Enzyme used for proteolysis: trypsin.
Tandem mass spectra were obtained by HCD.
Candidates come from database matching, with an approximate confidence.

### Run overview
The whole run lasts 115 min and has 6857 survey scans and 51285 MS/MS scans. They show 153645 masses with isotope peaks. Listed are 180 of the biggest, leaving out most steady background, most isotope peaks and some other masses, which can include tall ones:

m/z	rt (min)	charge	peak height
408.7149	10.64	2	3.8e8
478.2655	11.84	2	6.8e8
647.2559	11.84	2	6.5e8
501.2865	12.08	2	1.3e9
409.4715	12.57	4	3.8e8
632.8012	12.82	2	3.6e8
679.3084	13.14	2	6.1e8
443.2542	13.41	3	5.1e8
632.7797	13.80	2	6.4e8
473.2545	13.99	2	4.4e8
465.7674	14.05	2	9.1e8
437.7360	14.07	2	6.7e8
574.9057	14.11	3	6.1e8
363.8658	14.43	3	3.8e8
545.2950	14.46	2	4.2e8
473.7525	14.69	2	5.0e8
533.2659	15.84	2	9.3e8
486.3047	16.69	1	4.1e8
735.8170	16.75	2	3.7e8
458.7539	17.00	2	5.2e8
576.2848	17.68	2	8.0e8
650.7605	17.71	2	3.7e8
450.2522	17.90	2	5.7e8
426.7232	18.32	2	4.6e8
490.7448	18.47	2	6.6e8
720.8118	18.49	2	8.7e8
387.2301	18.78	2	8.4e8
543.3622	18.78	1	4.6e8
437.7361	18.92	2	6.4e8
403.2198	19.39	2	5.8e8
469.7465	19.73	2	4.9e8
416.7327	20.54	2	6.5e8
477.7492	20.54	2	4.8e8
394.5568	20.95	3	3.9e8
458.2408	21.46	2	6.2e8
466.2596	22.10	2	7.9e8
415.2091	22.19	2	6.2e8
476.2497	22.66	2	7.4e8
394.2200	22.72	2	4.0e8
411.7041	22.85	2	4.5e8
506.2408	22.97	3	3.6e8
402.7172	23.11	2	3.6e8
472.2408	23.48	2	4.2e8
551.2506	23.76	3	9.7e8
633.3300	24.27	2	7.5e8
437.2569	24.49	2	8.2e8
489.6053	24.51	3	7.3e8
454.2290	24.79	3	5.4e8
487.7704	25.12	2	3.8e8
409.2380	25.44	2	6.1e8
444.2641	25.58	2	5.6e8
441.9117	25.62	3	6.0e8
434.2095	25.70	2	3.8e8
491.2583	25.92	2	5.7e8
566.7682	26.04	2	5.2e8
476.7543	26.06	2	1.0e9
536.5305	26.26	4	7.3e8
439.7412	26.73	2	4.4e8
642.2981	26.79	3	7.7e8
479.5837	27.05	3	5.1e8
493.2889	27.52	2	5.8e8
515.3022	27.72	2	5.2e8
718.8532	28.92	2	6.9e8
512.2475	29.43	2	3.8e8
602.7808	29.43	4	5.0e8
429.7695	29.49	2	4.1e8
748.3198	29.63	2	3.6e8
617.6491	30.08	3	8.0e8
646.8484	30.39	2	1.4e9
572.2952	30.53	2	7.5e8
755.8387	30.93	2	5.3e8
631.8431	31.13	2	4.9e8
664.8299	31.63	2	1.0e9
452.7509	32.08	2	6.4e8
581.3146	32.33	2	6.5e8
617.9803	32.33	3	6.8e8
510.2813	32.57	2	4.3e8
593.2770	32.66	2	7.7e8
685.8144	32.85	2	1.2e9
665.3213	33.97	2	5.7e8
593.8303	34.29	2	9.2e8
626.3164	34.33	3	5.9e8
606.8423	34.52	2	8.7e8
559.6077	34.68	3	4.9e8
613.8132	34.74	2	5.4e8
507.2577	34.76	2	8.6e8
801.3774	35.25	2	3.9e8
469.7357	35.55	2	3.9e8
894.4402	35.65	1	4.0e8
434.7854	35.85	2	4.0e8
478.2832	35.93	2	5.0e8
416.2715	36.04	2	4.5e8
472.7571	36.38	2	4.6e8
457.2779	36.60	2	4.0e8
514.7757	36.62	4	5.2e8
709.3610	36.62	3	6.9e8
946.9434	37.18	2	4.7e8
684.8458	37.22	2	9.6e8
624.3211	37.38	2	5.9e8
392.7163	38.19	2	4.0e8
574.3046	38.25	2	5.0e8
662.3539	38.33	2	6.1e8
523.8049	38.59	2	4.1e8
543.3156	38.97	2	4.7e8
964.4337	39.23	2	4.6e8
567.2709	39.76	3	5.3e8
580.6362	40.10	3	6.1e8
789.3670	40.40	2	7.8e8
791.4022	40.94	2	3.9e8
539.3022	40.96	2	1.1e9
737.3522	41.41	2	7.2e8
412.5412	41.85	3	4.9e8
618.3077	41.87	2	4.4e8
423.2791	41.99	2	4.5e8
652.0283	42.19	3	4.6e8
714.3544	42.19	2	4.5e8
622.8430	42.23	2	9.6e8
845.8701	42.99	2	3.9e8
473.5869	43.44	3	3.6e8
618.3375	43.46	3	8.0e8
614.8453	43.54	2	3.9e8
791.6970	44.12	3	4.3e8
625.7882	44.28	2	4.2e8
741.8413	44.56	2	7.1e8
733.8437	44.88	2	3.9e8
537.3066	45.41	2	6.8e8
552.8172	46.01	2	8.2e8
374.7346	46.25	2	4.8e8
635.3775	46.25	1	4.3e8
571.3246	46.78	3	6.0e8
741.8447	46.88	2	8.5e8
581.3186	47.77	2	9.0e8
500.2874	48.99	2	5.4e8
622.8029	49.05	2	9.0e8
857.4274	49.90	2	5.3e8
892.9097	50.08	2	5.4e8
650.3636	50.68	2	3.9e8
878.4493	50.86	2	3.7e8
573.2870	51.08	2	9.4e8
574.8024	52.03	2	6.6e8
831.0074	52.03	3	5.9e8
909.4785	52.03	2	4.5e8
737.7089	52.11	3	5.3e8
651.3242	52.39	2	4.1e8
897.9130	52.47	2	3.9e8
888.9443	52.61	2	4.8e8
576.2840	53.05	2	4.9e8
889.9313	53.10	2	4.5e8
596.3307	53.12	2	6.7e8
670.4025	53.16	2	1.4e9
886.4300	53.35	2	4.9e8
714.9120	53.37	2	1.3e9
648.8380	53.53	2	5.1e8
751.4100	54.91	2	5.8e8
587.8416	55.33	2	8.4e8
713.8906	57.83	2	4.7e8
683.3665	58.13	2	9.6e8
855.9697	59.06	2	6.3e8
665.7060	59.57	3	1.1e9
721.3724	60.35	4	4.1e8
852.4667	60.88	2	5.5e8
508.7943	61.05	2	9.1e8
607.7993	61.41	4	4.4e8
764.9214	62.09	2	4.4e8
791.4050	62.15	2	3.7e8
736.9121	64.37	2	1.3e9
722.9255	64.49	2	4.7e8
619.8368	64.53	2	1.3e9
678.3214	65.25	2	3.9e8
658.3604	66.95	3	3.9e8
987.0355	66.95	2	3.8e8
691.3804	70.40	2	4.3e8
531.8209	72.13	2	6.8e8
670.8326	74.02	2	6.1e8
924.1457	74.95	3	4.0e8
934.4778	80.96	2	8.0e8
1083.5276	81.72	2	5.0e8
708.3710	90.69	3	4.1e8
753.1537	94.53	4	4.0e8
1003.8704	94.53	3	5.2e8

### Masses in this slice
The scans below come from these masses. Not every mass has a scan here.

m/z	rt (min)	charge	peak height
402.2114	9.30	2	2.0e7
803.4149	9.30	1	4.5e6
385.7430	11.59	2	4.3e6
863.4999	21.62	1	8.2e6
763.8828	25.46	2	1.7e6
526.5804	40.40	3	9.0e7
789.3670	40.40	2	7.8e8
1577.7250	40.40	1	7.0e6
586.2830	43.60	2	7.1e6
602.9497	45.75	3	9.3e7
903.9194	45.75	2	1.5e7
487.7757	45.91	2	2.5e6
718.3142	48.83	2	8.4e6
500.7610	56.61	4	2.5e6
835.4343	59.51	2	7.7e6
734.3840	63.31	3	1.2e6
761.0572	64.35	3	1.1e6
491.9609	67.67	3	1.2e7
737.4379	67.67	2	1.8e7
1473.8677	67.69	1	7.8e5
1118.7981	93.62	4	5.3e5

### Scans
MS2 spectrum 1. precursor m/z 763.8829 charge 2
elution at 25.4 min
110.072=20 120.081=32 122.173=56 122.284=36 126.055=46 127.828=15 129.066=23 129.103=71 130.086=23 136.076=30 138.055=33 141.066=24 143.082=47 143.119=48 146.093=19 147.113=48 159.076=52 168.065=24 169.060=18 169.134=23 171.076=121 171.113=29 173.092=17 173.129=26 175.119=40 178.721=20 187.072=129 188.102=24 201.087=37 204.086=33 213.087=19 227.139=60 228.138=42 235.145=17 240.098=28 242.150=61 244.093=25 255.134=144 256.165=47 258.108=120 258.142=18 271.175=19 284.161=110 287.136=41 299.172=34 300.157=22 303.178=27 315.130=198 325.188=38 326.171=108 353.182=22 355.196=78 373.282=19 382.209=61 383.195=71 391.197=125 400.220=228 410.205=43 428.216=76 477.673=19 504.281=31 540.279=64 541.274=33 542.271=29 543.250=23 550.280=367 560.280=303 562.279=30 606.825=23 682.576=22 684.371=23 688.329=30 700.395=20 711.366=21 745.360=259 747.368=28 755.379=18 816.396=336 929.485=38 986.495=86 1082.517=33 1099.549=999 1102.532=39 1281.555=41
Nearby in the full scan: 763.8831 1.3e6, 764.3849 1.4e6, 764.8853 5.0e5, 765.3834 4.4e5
Sequences that fit:
  GEAGLP(ox)GIAGQP(ox)GSGAR (fair)
Fragment ions: [(1099.549, "y12"), (550.280, "y12 2+"), (816.396, "y9"), (560.280, "y6"), (745.360, "y8"), (400.220, "a5"), (315.130, "b4"), (187.072, "b2"), (171.076, "internal P(ox)G"), (258.108, "b3"), (284.161, "internal GLP(ox)"), (986.495, "y11"), (355.196, "internal AGLP(ox)"), (428.216, "b5"), (540.279, "internal P(ox)GIAGQ"), (242.150, "internal AGL"), (227.139, "internal LP(ox)"), (159.076, "a2"), (143.119, "internal GL-CO"), (143.082, "internal P(ox)G-CO"), (410.205, "b5-H2O"), (287.136, "a4"), (175.119, "y1"), (929.485, "y10"), (201.087, "internal EA"), (299.172, "internal GIAG"), (1082.517, "y12-NH3"), (541.274, "y12-H2O 2+"), (688.329, "y7"), (542.271, "y6-H2O"), (171.113, "internal GL"), (240.098, "b3-H2O"), (303.178, "y3"), (606.825, "y13 2+"), (543.250, "y6-NH3"), (129.066, "internal AG"), (711.366, "b8"), (169.060, "b2-H2O"), (173.092, "internal EA-CO")]

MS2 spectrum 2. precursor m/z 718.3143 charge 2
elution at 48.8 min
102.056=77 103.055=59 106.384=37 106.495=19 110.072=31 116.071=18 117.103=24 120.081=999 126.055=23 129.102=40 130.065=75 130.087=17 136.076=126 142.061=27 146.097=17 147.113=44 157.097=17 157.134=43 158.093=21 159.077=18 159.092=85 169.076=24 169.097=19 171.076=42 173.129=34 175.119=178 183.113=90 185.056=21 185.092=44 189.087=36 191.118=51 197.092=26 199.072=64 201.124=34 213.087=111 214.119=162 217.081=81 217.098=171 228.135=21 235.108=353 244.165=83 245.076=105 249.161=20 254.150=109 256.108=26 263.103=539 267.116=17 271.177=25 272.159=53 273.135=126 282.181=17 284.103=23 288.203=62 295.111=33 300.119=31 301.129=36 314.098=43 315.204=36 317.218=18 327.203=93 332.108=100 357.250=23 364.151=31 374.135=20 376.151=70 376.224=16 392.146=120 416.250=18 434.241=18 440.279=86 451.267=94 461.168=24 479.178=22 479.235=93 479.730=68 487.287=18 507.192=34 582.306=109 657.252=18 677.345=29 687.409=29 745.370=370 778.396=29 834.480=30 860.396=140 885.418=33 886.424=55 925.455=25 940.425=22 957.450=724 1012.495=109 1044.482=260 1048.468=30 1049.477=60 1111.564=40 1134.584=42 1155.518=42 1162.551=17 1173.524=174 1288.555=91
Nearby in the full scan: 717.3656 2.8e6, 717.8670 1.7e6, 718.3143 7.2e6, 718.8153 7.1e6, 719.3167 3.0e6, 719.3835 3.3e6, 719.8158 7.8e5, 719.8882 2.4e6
Sequences that fit:
  FDESPDYMYLR (firm)
Fragment ions: [(120.081, "imm(F)"), (957.450, "y7"), (263.103, "b2"), (745.370, "y5"), (235.108, "a2"), (1044.482, "y8"), (175.119, "y1"), (1173.524, "y9"), (860.396, "y6"), (136.076, "imm(Y)"), (392.146, "b3"), (213.087, "internal PD"), (582.306, "y4"), (245.076, "internal DE"), (332.108, "internal DES"), (451.267, "y3"), (1288.555, "y10"), (217.081, "internal ES"), (102.056, "imm(E)"), (376.151, "internal PDY"), (199.072, "internal ES-H2O"), (288.203, "y2"), (185.092, "internal SP"), (314.098, "internal DES-H2O"), (1155.518, "y9-H2O"), (189.087, "internal ES-CO"), (507.192, "internal PDYM"), (295.111, "internal YM"), (300.119, "internal SPD"), (364.151, "a3"), (271.177, "y2-NH3"), (461.168, "b4-H2O"), (940.425, "y7-NH3"), (479.178, "b4"), (158.093, "y1-NH3"), (374.135, "b3-H2O"), (434.241, "y3-NH3"), (157.097, "internal SP-CO"), (267.116, "internal YM-CO")]

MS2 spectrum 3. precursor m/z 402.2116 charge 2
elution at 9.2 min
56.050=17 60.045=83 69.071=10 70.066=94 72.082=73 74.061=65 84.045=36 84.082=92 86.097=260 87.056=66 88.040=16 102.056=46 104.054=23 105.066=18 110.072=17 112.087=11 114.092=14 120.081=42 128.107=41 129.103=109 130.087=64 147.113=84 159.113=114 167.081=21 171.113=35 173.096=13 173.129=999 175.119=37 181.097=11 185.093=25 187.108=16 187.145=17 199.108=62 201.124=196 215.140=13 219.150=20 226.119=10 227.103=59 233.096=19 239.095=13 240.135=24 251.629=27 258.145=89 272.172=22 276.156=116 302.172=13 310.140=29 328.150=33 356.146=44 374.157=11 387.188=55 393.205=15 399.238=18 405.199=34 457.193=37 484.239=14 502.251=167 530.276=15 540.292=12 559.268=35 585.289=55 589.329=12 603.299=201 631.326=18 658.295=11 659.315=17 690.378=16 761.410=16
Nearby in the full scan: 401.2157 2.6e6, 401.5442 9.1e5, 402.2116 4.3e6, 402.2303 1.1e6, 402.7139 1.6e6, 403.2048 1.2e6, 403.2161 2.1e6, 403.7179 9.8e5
Sequences that fit:
  SITPEEK (firm)
Fragment ions: [(173.129, "a2"), (86.097, "imm(L/I)"), (603.299, "y5"), (201.124, "b2"), (502.251, "y4"), (276.156, "y2"), (129.103, "y1-H2O"), (70.066, "imm(P)"), (84.082, "imm(K-NH3)"), (258.145, "y2-H2O"), (147.113, "y1"), (60.045, "a1"), (74.061, "imm(T)"), (130.087, "y1-NH3"), (199.108, "internal TP"), (227.103, "internal PE"), (387.188, "y3-H2O"), (585.289, "y5-H2O"), (102.056, "imm(E)"), (356.146, "internal PEE"), (457.193, "internal TPEE"), (84.045, "imm(E-H2O)"), (171.113, "internal TP-CO"), (405.199, "y3"), (328.150, "internal TPE"), (310.140, "internal TPE-H2O"), (251.629, "y4 2+"), (187.145, "internal IT-CO"), (393.205, "prec-H2O 2+"), (484.239, "y4-H2O"), (302.172, "b3"), (215.140, "internal IT"), (181.097, "internal TP-H2O")]

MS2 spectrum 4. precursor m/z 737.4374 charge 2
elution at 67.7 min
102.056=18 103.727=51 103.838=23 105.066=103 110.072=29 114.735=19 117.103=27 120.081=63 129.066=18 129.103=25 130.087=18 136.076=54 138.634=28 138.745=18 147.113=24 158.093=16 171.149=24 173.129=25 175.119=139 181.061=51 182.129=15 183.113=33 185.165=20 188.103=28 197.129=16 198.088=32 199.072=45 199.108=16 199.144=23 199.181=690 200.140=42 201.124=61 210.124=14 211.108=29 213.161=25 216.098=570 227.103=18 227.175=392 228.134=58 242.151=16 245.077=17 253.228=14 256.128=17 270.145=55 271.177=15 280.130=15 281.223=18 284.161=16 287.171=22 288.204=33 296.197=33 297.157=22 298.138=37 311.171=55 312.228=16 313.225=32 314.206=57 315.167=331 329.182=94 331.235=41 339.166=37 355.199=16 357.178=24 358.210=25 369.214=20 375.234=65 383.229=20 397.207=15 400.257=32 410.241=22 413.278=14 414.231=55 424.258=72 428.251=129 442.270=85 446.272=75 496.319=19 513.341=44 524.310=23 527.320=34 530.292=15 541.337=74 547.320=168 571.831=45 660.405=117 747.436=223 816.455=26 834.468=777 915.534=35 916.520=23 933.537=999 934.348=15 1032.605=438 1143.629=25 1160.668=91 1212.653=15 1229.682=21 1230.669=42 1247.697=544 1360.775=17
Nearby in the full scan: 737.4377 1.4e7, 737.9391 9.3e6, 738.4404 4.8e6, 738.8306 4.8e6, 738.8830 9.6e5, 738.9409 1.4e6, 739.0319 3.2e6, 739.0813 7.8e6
Sequences that fit:
  IISQVVSSITASLR (firm)
Fragment ions: [(933.537, "y9"), (834.468, "y8"), (199.181, "a2"), (216.098, "internal SQ"), (1247.697, "y12"), (1032.605, "y10"), (227.175, "b2"), (315.167, "internal SQV"), (747.436, "y7"), (547.320, "y5"), (175.119, "y1"), (428.251, "internal ISQV"), (660.405, "y6"), (329.182, "internal ISQ"), (1160.668, "y11"), (442.270, "b4"), (446.272, "y4"), (541.337, "b5"), (424.258, "b4-H2O"), (375.234, "y3"), (201.124, "internal IS"), (228.134, "internal QV"), (314.206, "b3"), (311.171, "internal ISQ-H2O"), (414.231, "internal SQVV"), (571.831, "y11-H2O 2+"), (513.341, "a5"), (1230.669, "y12-NH3"), (200.140, "internal QV-CO"), (915.534, "y9-H2O"), (296.197, "b3-H2O"), (183.113, "internal IS-H2O"), (288.204, "y2"), (198.088, "internal SQ-H2O"), (188.103, "internal SQ-CO"), (816.455, "y8-H2O"), (173.129, "internal IS-CO"), (1143.629, "y11-NH3"), (358.210, "y3-NH3"), (171.149, "internal VV-CO"), (199.144, "internal VV"), (524.310, "b5-NH3"), (297.157, "internal SQV-H2O"), (1229.682, "y12-H2O"), (1360.775, "y13"), (158.093, "y1-NH3"), (530.292, "y5-NH3"), (271.177, "y2-NH3")]

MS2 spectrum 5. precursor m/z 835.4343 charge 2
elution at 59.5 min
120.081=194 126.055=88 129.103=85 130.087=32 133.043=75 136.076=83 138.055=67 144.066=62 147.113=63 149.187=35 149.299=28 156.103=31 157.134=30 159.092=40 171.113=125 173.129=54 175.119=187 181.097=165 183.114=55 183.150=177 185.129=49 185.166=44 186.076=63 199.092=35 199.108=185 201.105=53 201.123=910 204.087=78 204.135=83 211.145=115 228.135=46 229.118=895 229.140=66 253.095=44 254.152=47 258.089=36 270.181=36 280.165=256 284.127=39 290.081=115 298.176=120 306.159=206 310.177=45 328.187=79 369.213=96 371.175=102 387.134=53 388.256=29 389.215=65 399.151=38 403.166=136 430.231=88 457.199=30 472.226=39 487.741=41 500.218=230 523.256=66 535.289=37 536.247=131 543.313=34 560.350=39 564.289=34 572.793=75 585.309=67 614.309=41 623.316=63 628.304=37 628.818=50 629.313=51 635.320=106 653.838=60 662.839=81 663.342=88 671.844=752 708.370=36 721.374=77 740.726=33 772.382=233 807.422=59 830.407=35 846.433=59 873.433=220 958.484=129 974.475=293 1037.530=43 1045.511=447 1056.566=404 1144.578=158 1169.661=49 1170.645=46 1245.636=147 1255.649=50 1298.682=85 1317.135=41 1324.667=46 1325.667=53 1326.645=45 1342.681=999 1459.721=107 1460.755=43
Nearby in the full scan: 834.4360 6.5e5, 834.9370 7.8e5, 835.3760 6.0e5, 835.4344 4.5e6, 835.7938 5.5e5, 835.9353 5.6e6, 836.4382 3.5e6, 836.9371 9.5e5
Sequences that fit:
  DIVPTVATTHVTEMR (firm)
Fragment ions: [(1342.681, "y12"), (201.123, "a2"), (229.118, "b2"), (671.844, "y12 2+"), (1045.511, "y9"), (974.475, "y8"), (280.165, "internal VPT-H2O"), (772.382, "y6"), (873.433, "y7"), (306.159, "y2"), (175.119, "y1"), (199.108, "internal PT"), (181.097, "internal PT-H2O"), (1144.578, "y10"), (1245.636, "y11"), (536.247, "y4"), (171.113, "internal VA"), (298.176, "internal VPT"), (635.320, "y5"), (369.213, "internal PTVA"), (663.342, "y12-H2O 2+ iso1"), (662.839, "y12-H2O 2+"), (328.187, "b3"), (721.374, "y13 2+"), (572.793, "y10 2+"), (523.256, "y9 2+"), (623.316, "y11 2+"), (1325.667, "y12-H2O iso1"), (1324.667, "y12-H2O"), (310.177, "b3-H2O"), (614.309, "y11-H2O 2+"), (487.741, "y8 2+")]

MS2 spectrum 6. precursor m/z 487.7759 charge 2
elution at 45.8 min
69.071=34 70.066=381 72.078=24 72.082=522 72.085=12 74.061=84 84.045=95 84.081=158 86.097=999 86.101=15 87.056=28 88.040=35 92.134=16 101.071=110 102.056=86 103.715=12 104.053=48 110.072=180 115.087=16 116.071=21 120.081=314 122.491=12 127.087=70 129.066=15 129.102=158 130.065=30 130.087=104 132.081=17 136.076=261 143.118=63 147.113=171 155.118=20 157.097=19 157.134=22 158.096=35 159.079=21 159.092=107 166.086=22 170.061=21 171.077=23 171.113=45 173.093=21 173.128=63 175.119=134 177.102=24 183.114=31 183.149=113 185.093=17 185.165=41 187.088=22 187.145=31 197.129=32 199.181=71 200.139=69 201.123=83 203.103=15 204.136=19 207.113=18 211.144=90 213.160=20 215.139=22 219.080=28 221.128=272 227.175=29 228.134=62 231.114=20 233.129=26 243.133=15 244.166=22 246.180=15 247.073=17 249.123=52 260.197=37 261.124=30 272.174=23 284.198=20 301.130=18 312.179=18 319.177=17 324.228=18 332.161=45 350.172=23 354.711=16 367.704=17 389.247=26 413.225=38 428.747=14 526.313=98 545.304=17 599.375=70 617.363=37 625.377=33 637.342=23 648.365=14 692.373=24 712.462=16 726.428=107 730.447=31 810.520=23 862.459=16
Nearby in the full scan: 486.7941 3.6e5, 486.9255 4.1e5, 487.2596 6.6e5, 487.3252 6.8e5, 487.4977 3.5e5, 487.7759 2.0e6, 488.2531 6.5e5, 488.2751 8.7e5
Sequences that fit:
  TFTVLTHR (fair)
Fragment ions: [(86.097, "imm(L/I)"), (72.082, "imm(V)"), (120.081, "imm(F)"), (221.128, "a2"), (110.072, "imm(H)"), (175.119, "y1"), (726.428, "y6"), (526.313, "y4"), (74.061, "a1"), (201.123, "internal TV"), (173.128, "internal TV-CO"), (249.123, "b2"), (332.161, "b3-H2O"), (185.165, "internal VL-CO"), (413.225, "y3"), (625.377, "y5"), (197.129, "internal LT-H2O"), (187.145, "internal LT-CO"), (183.114, "internal TV-H2O"), (350.172, "b3"), (215.139, "internal LT"), (231.114, "b2-H2O"), (213.160, "internal VL"), (312.179, "y2"), (354.711, "y6-H2O 2+")]

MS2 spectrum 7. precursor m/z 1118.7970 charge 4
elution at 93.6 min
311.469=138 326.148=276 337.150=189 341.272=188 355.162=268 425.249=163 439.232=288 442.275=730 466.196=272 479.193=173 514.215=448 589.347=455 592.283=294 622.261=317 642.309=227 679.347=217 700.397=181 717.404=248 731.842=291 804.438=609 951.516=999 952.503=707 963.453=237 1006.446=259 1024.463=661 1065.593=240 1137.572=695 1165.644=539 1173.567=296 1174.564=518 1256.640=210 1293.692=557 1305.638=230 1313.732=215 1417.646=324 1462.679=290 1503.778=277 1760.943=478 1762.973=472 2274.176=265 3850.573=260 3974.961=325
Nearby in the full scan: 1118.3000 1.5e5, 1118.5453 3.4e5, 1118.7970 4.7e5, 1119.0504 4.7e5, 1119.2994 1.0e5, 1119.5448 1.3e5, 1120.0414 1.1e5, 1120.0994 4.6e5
Sequences that fit:
  EPQETDGPGLPNNILFC(cam)SNIPEGTEPEQIQTIFSQFPGLR via the M+2 peak (fair)
  EPQETDGPGLPNNILFC(cam)SN(deam)IPEGTEPEQIQTIFSQFPGLR via the M+1 peak (speculative)
The extra dalton could be deamidation or an isotope peak.
Fragment ions, assuming the first: [(951.516, "y8"), (442.275, "y4"), (1137.572, "y20 2+"), (1024.463, "b10"), (804.438, "y7"), (1293.692, "y11"), (1165.644, "y10"), (1760.943, "y15"), (589.347, "y5"), (514.215, "internal PEGTE"), (1462.679, "b14"), (439.232, "internal LPNN"), (326.148, "internal PNN"), (466.196, "b4-H2O"), (355.162, "b3"), (2274.176, "y20"), (1006.446, "b10-H2O"), (717.404, "y6"), (337.150, "b3-H2O"), (425.249, "y4-NH3")]

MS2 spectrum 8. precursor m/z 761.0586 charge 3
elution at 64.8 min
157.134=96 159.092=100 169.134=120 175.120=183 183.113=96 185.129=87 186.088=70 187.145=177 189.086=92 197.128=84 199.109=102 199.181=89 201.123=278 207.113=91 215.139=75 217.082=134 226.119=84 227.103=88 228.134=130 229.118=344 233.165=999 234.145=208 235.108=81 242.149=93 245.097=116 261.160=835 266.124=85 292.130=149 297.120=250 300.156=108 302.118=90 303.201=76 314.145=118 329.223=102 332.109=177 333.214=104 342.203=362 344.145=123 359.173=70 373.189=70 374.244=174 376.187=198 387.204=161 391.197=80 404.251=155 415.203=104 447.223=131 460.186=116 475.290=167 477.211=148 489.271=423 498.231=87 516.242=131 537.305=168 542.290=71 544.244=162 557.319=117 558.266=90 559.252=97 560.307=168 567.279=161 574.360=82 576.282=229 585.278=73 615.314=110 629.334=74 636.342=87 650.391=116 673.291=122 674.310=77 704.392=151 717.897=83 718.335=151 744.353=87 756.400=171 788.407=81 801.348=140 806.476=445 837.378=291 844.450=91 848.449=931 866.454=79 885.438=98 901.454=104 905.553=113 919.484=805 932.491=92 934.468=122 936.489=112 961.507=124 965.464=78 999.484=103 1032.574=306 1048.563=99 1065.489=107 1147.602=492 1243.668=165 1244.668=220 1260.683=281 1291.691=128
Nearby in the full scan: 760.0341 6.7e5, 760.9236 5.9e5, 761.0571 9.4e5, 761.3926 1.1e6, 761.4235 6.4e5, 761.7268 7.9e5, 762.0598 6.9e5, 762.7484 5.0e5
Sequences that fit:
  QGQYVPM(ox)GIEEQVGVIYAGVK (good)
Fragment ions: [(806.476, "y8"), (297.120, "b3-NH3"), (576.282, "b5"), (374.244, "y4"), (537.305, "y5"), (477.211, "b4"), (1291.691, "y12"), (314.145, "b3"), (460.186, "b4-NH3"), (650.391, "y6"), (905.553, "y9"), (559.252, "b5-NH3"), (844.450, "y16-H2O 2+"), (558.266, "b5-H2O"), (303.201, "y3"), (186.088, "b2")]
Likely co-fragmented peptide: FLIDLASGGTAAAVSK/2 at m/z 760.92, with y2 234.145, b2 261.160, y3 333.214, y4 404.251, y5 475.290, b4 489.271, y8 704.392, y10 848.449, y11 919.484, y12 1032.574, y13 1147.602, y14 1260.683

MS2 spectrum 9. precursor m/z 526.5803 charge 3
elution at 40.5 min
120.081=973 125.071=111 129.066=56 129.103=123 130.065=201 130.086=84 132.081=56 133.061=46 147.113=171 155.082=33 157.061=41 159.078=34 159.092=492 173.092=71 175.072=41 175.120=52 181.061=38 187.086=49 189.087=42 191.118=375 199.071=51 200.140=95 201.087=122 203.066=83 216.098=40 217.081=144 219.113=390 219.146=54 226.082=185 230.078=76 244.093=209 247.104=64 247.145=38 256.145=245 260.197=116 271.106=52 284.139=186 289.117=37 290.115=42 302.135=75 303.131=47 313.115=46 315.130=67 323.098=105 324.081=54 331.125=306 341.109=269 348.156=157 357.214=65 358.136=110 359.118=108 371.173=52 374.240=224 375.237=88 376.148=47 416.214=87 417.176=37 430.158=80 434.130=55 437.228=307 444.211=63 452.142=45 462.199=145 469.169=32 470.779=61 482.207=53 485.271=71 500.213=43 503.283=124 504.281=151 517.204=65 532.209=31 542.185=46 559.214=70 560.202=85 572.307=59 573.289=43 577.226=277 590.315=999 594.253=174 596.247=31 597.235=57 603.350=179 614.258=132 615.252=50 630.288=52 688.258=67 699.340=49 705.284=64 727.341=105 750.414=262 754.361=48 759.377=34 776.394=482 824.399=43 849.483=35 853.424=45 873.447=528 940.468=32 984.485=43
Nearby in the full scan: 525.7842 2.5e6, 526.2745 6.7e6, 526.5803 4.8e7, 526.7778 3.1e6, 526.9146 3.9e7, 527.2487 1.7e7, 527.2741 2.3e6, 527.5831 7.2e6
Sequences that fit:
  FAENDQPWSENIK (firm)
Fragment ions: [(590.315, "y5"), (120.081, "imm(F)"), (873.447, "y7"), (159.092, "imm(W)"), (776.394, "y6"), (219.113, "b2"), (191.118, "a2"), (437.228, "y7 2+"), (331.125, "internal SEN"), (577.226, "b5"), (341.109, "internal END-H2O"), (256.145, "internal PW-CO"), (374.240, "y3"), (244.093, "internal EN"), (284.139, "internal PW"), (226.082, "internal EN-H2O"), (147.113, "y1"), (348.156, "b3"), (462.199, "b4"), (217.081, "internal SE"), (614.258, "internal PWSEN"), (503.283, "y4"), (129.103, "y1-H2O"), (201.087, "internal AE"), (260.197, "y2"), (358.136, "internal NDQ"), (359.118, "internal END"), (727.341, "internal PWSENI"), (560.202, "b5-NH3"), (130.086, "y1-NH3"), (430.158, "internal AEND"), (230.078, "internal ND"), (485.271, "y4-H2O"), (173.092, "internal AE-CO"), (559.214, "b5-H2O"), (688.258, "b6-NH3"), (315.130, "internal AEN"), (357.214, "y3-NH3"), (517.204, "internal WSEN"), (705.284, "b6"), (444.211, "internal SENI"), (572.307, "y5-H2O"), (371.173, "internal PWS"), (199.071, "internal SE-H2O"), (313.115, "internal SEN-H2O"), (500.213, "internal PWSE"), (573.289, "y5-NH3"), (984.485, "y8-NH3"), (189.087, "internal SE-CO"), (216.098, "internal EN-CO")]

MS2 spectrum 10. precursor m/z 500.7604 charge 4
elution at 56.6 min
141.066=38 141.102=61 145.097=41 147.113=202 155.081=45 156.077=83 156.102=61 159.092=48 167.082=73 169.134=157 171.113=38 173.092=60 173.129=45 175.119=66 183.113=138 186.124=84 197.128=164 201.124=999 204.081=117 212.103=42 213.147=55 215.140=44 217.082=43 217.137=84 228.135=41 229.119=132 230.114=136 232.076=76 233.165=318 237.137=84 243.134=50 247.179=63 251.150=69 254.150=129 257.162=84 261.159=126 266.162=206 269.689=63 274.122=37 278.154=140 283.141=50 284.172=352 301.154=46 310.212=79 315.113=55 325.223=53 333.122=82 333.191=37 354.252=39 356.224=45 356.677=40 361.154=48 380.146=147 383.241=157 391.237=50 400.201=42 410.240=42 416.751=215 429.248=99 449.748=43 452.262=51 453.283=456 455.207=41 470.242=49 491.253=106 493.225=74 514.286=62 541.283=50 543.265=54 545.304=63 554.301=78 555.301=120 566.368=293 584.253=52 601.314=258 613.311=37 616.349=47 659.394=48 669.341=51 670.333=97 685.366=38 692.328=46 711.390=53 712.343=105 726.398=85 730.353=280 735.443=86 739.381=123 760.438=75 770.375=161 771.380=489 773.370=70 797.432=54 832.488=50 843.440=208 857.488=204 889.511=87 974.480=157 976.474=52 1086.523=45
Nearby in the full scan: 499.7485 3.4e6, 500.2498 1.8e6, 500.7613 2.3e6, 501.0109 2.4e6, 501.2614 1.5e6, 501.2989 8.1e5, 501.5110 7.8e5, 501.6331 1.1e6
Sequences that fit:
  AGKPVIC(cam)ATQMLESMVHK (firm)
Fragment ions: [(453.283, "b5"), (284.172, "y2"), (566.368, "b6"), (730.353, "y6"), (601.314, "y5"), (843.440, "y7"), (266.162, "y2-H2O"), (147.113, "y1"), (383.241, "y3"), (974.480, "y8"), (712.343, "y6-H2O"), (726.398, "b7"), (257.162, "b3"), (333.122, "internal C(cam)AT"), (310.212, "internal PVI"), (514.286, "y4"), (315.113, "internal C(cam)AT-H2O"), (797.432, "b8"), (543.265, "y9-NH3 2+"), (325.223, "internal KPV"), (541.283, "internal PVIC(cam)A"), (470.242, "internal PVIC(cam)"), (361.154, "internal TQM"), (449.748, "b9 2+"), (455.207, "internal SMVH"), (356.677, "y6-H2O 2+")]

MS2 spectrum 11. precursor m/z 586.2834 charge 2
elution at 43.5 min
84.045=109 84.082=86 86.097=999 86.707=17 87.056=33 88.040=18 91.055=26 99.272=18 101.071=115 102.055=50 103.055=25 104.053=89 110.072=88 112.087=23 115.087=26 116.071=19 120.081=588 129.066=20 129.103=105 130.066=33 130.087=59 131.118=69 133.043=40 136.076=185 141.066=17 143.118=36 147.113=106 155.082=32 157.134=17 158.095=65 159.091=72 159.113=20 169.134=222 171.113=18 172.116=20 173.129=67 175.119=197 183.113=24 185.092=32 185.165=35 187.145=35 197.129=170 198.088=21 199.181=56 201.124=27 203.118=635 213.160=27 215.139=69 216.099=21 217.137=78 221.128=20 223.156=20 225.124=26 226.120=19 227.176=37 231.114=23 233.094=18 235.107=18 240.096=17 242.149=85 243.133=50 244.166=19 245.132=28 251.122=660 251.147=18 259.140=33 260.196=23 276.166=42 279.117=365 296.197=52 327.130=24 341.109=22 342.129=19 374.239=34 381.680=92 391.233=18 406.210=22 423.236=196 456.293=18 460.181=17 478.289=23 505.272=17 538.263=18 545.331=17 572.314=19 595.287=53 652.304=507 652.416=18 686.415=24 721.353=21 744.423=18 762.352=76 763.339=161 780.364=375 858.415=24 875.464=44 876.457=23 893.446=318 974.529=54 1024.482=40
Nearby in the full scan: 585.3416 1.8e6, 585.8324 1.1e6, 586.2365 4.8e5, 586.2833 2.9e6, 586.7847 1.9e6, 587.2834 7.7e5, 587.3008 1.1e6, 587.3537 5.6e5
Sequences that fit:
  FMLM(ox)GASKDR (good)
Fragment ions: [(86.097, "imm(L/I)"), (251.122, "a2"), (120.081, "imm(F)"), (780.364, "y7"), (279.117, "b2"), (893.446, "y8"), (175.119, "y1"), (763.339, "y7-NH3"), (101.071, "internal GA-CO"), (381.680, "y7-H2O 2+"), (104.053, "imm(M)"), (84.082, "imm(K-NH3)"), (217.137, "internal ML-CO"), (762.352, "y7-H2O"), (158.095, "y1-NH3"), (1024.482, "y9"), (245.132, "internal ML"), (112.087, "imm(R-NH3)"), (216.099, "internal GAS"), (198.088, "internal GAS-H2O"), (129.066, "internal GA"), (88.040, "imm(D)"), (505.272, "y4")]

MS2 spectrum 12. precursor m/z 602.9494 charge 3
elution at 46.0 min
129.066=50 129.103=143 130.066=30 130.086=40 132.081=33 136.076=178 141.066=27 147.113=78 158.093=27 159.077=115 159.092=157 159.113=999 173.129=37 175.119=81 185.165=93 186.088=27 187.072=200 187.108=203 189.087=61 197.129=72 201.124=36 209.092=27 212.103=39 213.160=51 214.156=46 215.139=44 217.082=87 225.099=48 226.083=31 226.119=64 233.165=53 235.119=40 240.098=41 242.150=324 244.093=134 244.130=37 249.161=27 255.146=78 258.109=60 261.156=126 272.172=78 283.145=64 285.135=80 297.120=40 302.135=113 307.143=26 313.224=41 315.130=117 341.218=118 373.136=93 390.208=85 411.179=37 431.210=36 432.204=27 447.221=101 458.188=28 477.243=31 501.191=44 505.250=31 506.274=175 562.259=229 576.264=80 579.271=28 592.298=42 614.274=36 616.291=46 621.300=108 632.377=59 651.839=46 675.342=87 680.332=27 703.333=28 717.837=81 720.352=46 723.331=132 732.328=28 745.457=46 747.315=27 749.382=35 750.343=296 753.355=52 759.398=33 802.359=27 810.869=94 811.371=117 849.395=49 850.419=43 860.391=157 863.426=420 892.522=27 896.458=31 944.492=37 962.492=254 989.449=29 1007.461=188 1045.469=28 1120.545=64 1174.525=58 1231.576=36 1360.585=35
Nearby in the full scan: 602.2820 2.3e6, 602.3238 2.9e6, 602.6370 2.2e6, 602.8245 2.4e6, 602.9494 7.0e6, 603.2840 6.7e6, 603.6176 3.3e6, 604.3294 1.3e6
Sequences that fit:
  SVDAGEQIFHFEGENK (firm)
Fragment ions: [(159.113, "a2"), (187.108, "b2"), (1007.461, "y8"), (860.391, "y7"), (129.103, "y1-H2O"), (244.093, "internal DAG"), (723.331, "y6"), (261.156, "y2"), (315.130, "internal GEQ"), (811.371, "y14 2+ iso1"), (302.135, "b3"), (447.221, "y4"), (810.869, "y14 2+"), (373.136, "internal DAGE"), (717.837, "y12 2+"), (576.264, "y5"), (147.113, "y1"), (1120.545, "y9"), (258.109, "internal AGE"), (753.355, "y13 2+"), (616.291, "b11 2+"), (240.098, "internal AGE-H2O"), (130.086, "y1-NH3"), (297.120, "internal GEQ-H2O"), (244.130, "y2-NH3"), (1231.576, "b11"), (989.449, "y8-H2O"), (432.204, "internal FHF"), (802.359, "y14-NH3 2+")]

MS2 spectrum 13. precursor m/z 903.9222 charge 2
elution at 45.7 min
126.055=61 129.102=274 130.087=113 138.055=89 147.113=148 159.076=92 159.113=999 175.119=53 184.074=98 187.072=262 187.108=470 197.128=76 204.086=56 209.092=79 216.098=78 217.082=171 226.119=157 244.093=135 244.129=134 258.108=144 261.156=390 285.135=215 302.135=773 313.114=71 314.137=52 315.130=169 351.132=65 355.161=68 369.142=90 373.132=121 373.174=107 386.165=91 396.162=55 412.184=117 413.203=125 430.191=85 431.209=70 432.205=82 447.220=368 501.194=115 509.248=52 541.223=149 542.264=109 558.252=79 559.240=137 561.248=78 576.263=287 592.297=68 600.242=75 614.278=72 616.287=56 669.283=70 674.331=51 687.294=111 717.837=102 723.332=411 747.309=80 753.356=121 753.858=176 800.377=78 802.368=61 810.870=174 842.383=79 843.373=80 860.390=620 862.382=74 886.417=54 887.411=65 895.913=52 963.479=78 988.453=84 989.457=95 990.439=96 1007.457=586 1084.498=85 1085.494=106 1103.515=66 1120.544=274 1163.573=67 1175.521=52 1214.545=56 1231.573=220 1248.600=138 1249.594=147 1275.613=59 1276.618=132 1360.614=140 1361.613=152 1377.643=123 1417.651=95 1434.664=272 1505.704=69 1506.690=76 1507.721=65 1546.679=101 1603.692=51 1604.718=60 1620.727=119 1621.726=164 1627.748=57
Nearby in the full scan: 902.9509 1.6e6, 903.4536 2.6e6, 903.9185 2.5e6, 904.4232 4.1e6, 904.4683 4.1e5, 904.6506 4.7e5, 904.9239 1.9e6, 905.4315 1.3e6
Same neutral mass as scan 12, in a different charge state and at about the same time. Recurring here: that scan's y5, y6, y7, y8, y9, y12 2+, y13 2+ and y14 2+.
Sequences that fit:
  SVDAGEQIFHFEGENK (firm)
Fragment ions: [(159.113, "a2"), (302.135, "b3"), (860.390, "y7"), (1007.457, "y8"), (187.108, "b2"), (723.332, "y6"), (261.156, "y2"), (447.220, "y4"), (576.263, "y5"), (1120.544, "y9"), (129.102, "y1-H2O"), (1434.664, "y12"), (187.072, "internal DA"), (1231.573, "b11"), (285.135, "internal FH"), (753.858, "y13 2+ iso1"), (810.870, "y14 2+"), (315.130, "internal GEQ"), (1621.726, "y14 iso1"), (1361.613, "b12 iso1"), (541.223, "b6-H2O"), (147.113, "y1"), (1249.594, "y10 iso1"), (258.108, "internal EQ"), (1360.614, "b12"), (1248.600, "y10"), (559.240, "b6"), (244.093, "internal EN"), (244.129, "y2-NH3"), (1377.643, "y11"), (753.356, "y13 2+"), (1620.727, "y14"), (412.184, "b5-H2O"), (130.087, "y1-NH3"), (687.294, "b7"), (373.174, "b4"), (1085.494, "b10 iso1"), (717.837, "y12 2+"), (1546.679, "b14"), (990.439, "y8-NH3"), (989.457, "y8-H2O"), (159.076, "internal DA-CO"), (386.165, "internal AGEQ"), (1084.498, "b10"), (430.191, "b5"), (432.205, "internal FHF"), (842.383, "y7-H2O"), (558.252, "y5-H2O"), (561.248, "internal FHFE"), (800.377, "b8"), (216.098, "internal EN-CO"), (669.283, "b7-H2O"), (1505.704, "y13"), (355.161, "b4-H2O"), (1103.515, "y9-NH3"), (1214.545, "b11-NH3"), (616.287, "b11 2+"), (1603.692, "y14-NH3")]

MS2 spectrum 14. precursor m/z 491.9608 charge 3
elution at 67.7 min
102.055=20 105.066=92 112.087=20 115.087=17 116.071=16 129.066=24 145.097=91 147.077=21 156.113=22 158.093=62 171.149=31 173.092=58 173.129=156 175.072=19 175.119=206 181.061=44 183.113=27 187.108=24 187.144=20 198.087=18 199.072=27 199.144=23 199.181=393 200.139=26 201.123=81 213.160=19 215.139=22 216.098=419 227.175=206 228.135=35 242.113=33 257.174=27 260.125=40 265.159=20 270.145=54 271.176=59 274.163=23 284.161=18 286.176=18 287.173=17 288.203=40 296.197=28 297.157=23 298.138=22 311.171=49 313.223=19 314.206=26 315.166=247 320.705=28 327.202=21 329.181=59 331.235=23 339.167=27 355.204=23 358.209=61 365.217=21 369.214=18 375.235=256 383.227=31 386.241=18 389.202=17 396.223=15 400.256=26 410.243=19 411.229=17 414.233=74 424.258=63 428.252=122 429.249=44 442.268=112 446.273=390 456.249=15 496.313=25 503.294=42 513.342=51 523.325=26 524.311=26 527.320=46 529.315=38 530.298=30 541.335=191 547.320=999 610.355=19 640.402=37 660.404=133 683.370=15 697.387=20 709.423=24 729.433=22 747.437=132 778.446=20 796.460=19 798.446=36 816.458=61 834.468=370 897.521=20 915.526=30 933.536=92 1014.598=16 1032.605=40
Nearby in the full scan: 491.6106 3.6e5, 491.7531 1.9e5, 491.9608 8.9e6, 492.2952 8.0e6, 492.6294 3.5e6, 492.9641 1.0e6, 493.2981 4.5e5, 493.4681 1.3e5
Same neutral mass as scan 4, in a different charge state and at about the same time. The peaks in common include scan 4's y3, y4, y5, y6, y7, y8, y9 and y10.
Sequences that fit:
  IISQVVSSITASLR (firm)
Fragment ions: [(547.320, "y5"), (216.098, "internal SQ"), (199.181, "a2"), (446.273, "y4"), (834.468, "y8"), (375.235, "y3"), (315.166, "internal SQV"), (175.119, "y1"), (227.175, "b2"), (541.335, "b5"), (173.129, "internal IS-CO"), (660.404, "y6"), (747.437, "y7"), (428.252, "internal ISQV"), (442.268, "b4"), (933.536, "y9"), (145.097, "internal TA-CO"), (201.123, "internal IS"), (414.233, "internal SQVV"), (424.258, "b4-H2O"), (158.093, "y1-NH3"), (816.458, "y8-H2O"), (358.209, "y3-NH3"), (329.181, "internal ISQ"), (271.176, "y2-NH3"), (173.092, "internal TA"), (513.342, "a5"), (311.171, "internal ISQ-H2O"), (429.249, "y4-NH3"), (1032.605, "y10"), (260.125, "internal TAS"), (288.203, "y2"), (529.315, "y5-H2O"), (640.402, "b6"), (228.135, "internal QV"), (242.113, "internal TAS-H2O"), (171.149, "internal VV-CO"), (530.298, "y5-NH3"), (915.526, "y9-H2O"), (296.197, "b3-H2O"), (183.113, "internal IS-H2O"), (200.139, "internal QV-CO"), (314.206, "b3"), (524.311, "b5-NH3"), (523.325, "b5-H2O"), (187.108, "internal VS"), (709.423, "b7-H2O"), (199.144, "internal VV"), (297.157, "internal SQV-H2O"), (274.163, "y5 2+"), (215.139, "internal IT"), (729.433, "y7-H2O"), (147.077, "internal SS-CO"), (365.217, "y7-H2O 2+"), (327.202, "internal QVV"), (187.144, "internal IT-CO"), (265.159, "y5-H2O 2+"), (112.087, "imm(R-NH3)"), (175.072, "internal SS"), (796.460, "b8-H2O"), (286.176, "internal VVS"), (198.087, "internal SQ-H2O"), (389.202, "internal SSIT"), (1014.598, "y10-H2O")]

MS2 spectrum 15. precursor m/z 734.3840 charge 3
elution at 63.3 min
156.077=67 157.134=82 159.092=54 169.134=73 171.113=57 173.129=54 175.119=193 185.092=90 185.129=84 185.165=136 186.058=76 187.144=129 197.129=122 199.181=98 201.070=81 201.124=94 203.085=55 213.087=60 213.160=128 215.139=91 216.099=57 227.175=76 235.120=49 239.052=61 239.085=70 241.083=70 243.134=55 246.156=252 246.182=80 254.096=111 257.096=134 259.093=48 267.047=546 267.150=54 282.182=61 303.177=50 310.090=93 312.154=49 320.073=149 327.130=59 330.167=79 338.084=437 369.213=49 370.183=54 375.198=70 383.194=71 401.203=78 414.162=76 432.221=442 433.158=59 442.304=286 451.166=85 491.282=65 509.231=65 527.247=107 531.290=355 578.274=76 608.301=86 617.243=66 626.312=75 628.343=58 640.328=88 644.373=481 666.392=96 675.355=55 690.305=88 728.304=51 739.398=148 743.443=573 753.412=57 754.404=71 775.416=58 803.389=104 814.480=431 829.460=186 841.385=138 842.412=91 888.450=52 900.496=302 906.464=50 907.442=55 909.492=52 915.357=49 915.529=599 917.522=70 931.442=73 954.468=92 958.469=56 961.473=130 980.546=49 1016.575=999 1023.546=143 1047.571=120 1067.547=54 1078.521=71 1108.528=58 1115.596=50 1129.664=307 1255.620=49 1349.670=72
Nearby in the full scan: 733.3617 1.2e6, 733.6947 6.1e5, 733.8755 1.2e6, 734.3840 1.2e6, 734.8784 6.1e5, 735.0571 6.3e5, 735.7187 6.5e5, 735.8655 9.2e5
Sequences that fit:
  VPDNSIIIGNMFAYSHPVVK (firm)
Fragment ions: [(900.496, "y8"), (442.304, "y4"), (829.460, "y7"), (739.398, "b7"), (1023.546, "b10"), (197.129, "b2"), (1047.571, "y9"), (666.392, "y6"), (608.301, "b6-H2O"), (246.182, "y2"), (626.312, "b6"), (169.134, "a2"), (1349.670, "y12"), (173.129, "y3 2+"), (909.492, "b9"), (312.154, "b3")]

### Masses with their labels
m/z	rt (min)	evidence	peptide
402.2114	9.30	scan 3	SITPEEK
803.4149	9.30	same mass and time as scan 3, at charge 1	SITPEEK
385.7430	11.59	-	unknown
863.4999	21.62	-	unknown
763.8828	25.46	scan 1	GEAGLP(ox)GIAGQP(ox)GSGAR (uncertain)
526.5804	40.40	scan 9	FAENDQPWSENIK
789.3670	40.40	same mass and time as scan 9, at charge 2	FAENDQPWSENIK
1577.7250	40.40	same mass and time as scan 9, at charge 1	FAENDQPWSENIK
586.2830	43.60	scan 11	FMLM(ox)GASKDR
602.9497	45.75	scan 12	SVDAGEQIFHFEGENK
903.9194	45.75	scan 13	SVDAGEQIFHFEGENK
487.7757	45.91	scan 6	TFTVLTHR (uncertain)
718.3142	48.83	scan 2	FDESPDYMYLR
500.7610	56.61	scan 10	AGKPVIC(cam)ATQMLESMVHK
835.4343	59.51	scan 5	DIVPTVATTHVTEMR
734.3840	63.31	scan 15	VPDNSIIIGNMFAYSHPVVK
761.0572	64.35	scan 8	QGQYVPM(ox)GIEEQVGVIYAGVK
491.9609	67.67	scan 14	IISQVVSSITASLR
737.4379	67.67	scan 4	IISQVVSSITASLR
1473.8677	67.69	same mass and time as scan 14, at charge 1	IISQVVSSITASLR
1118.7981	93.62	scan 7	EPQETDGPGLPNNILFC(cam)SNIPEGTEPEQIQTIFSQFPGLR via the M+2 peak (uncertain)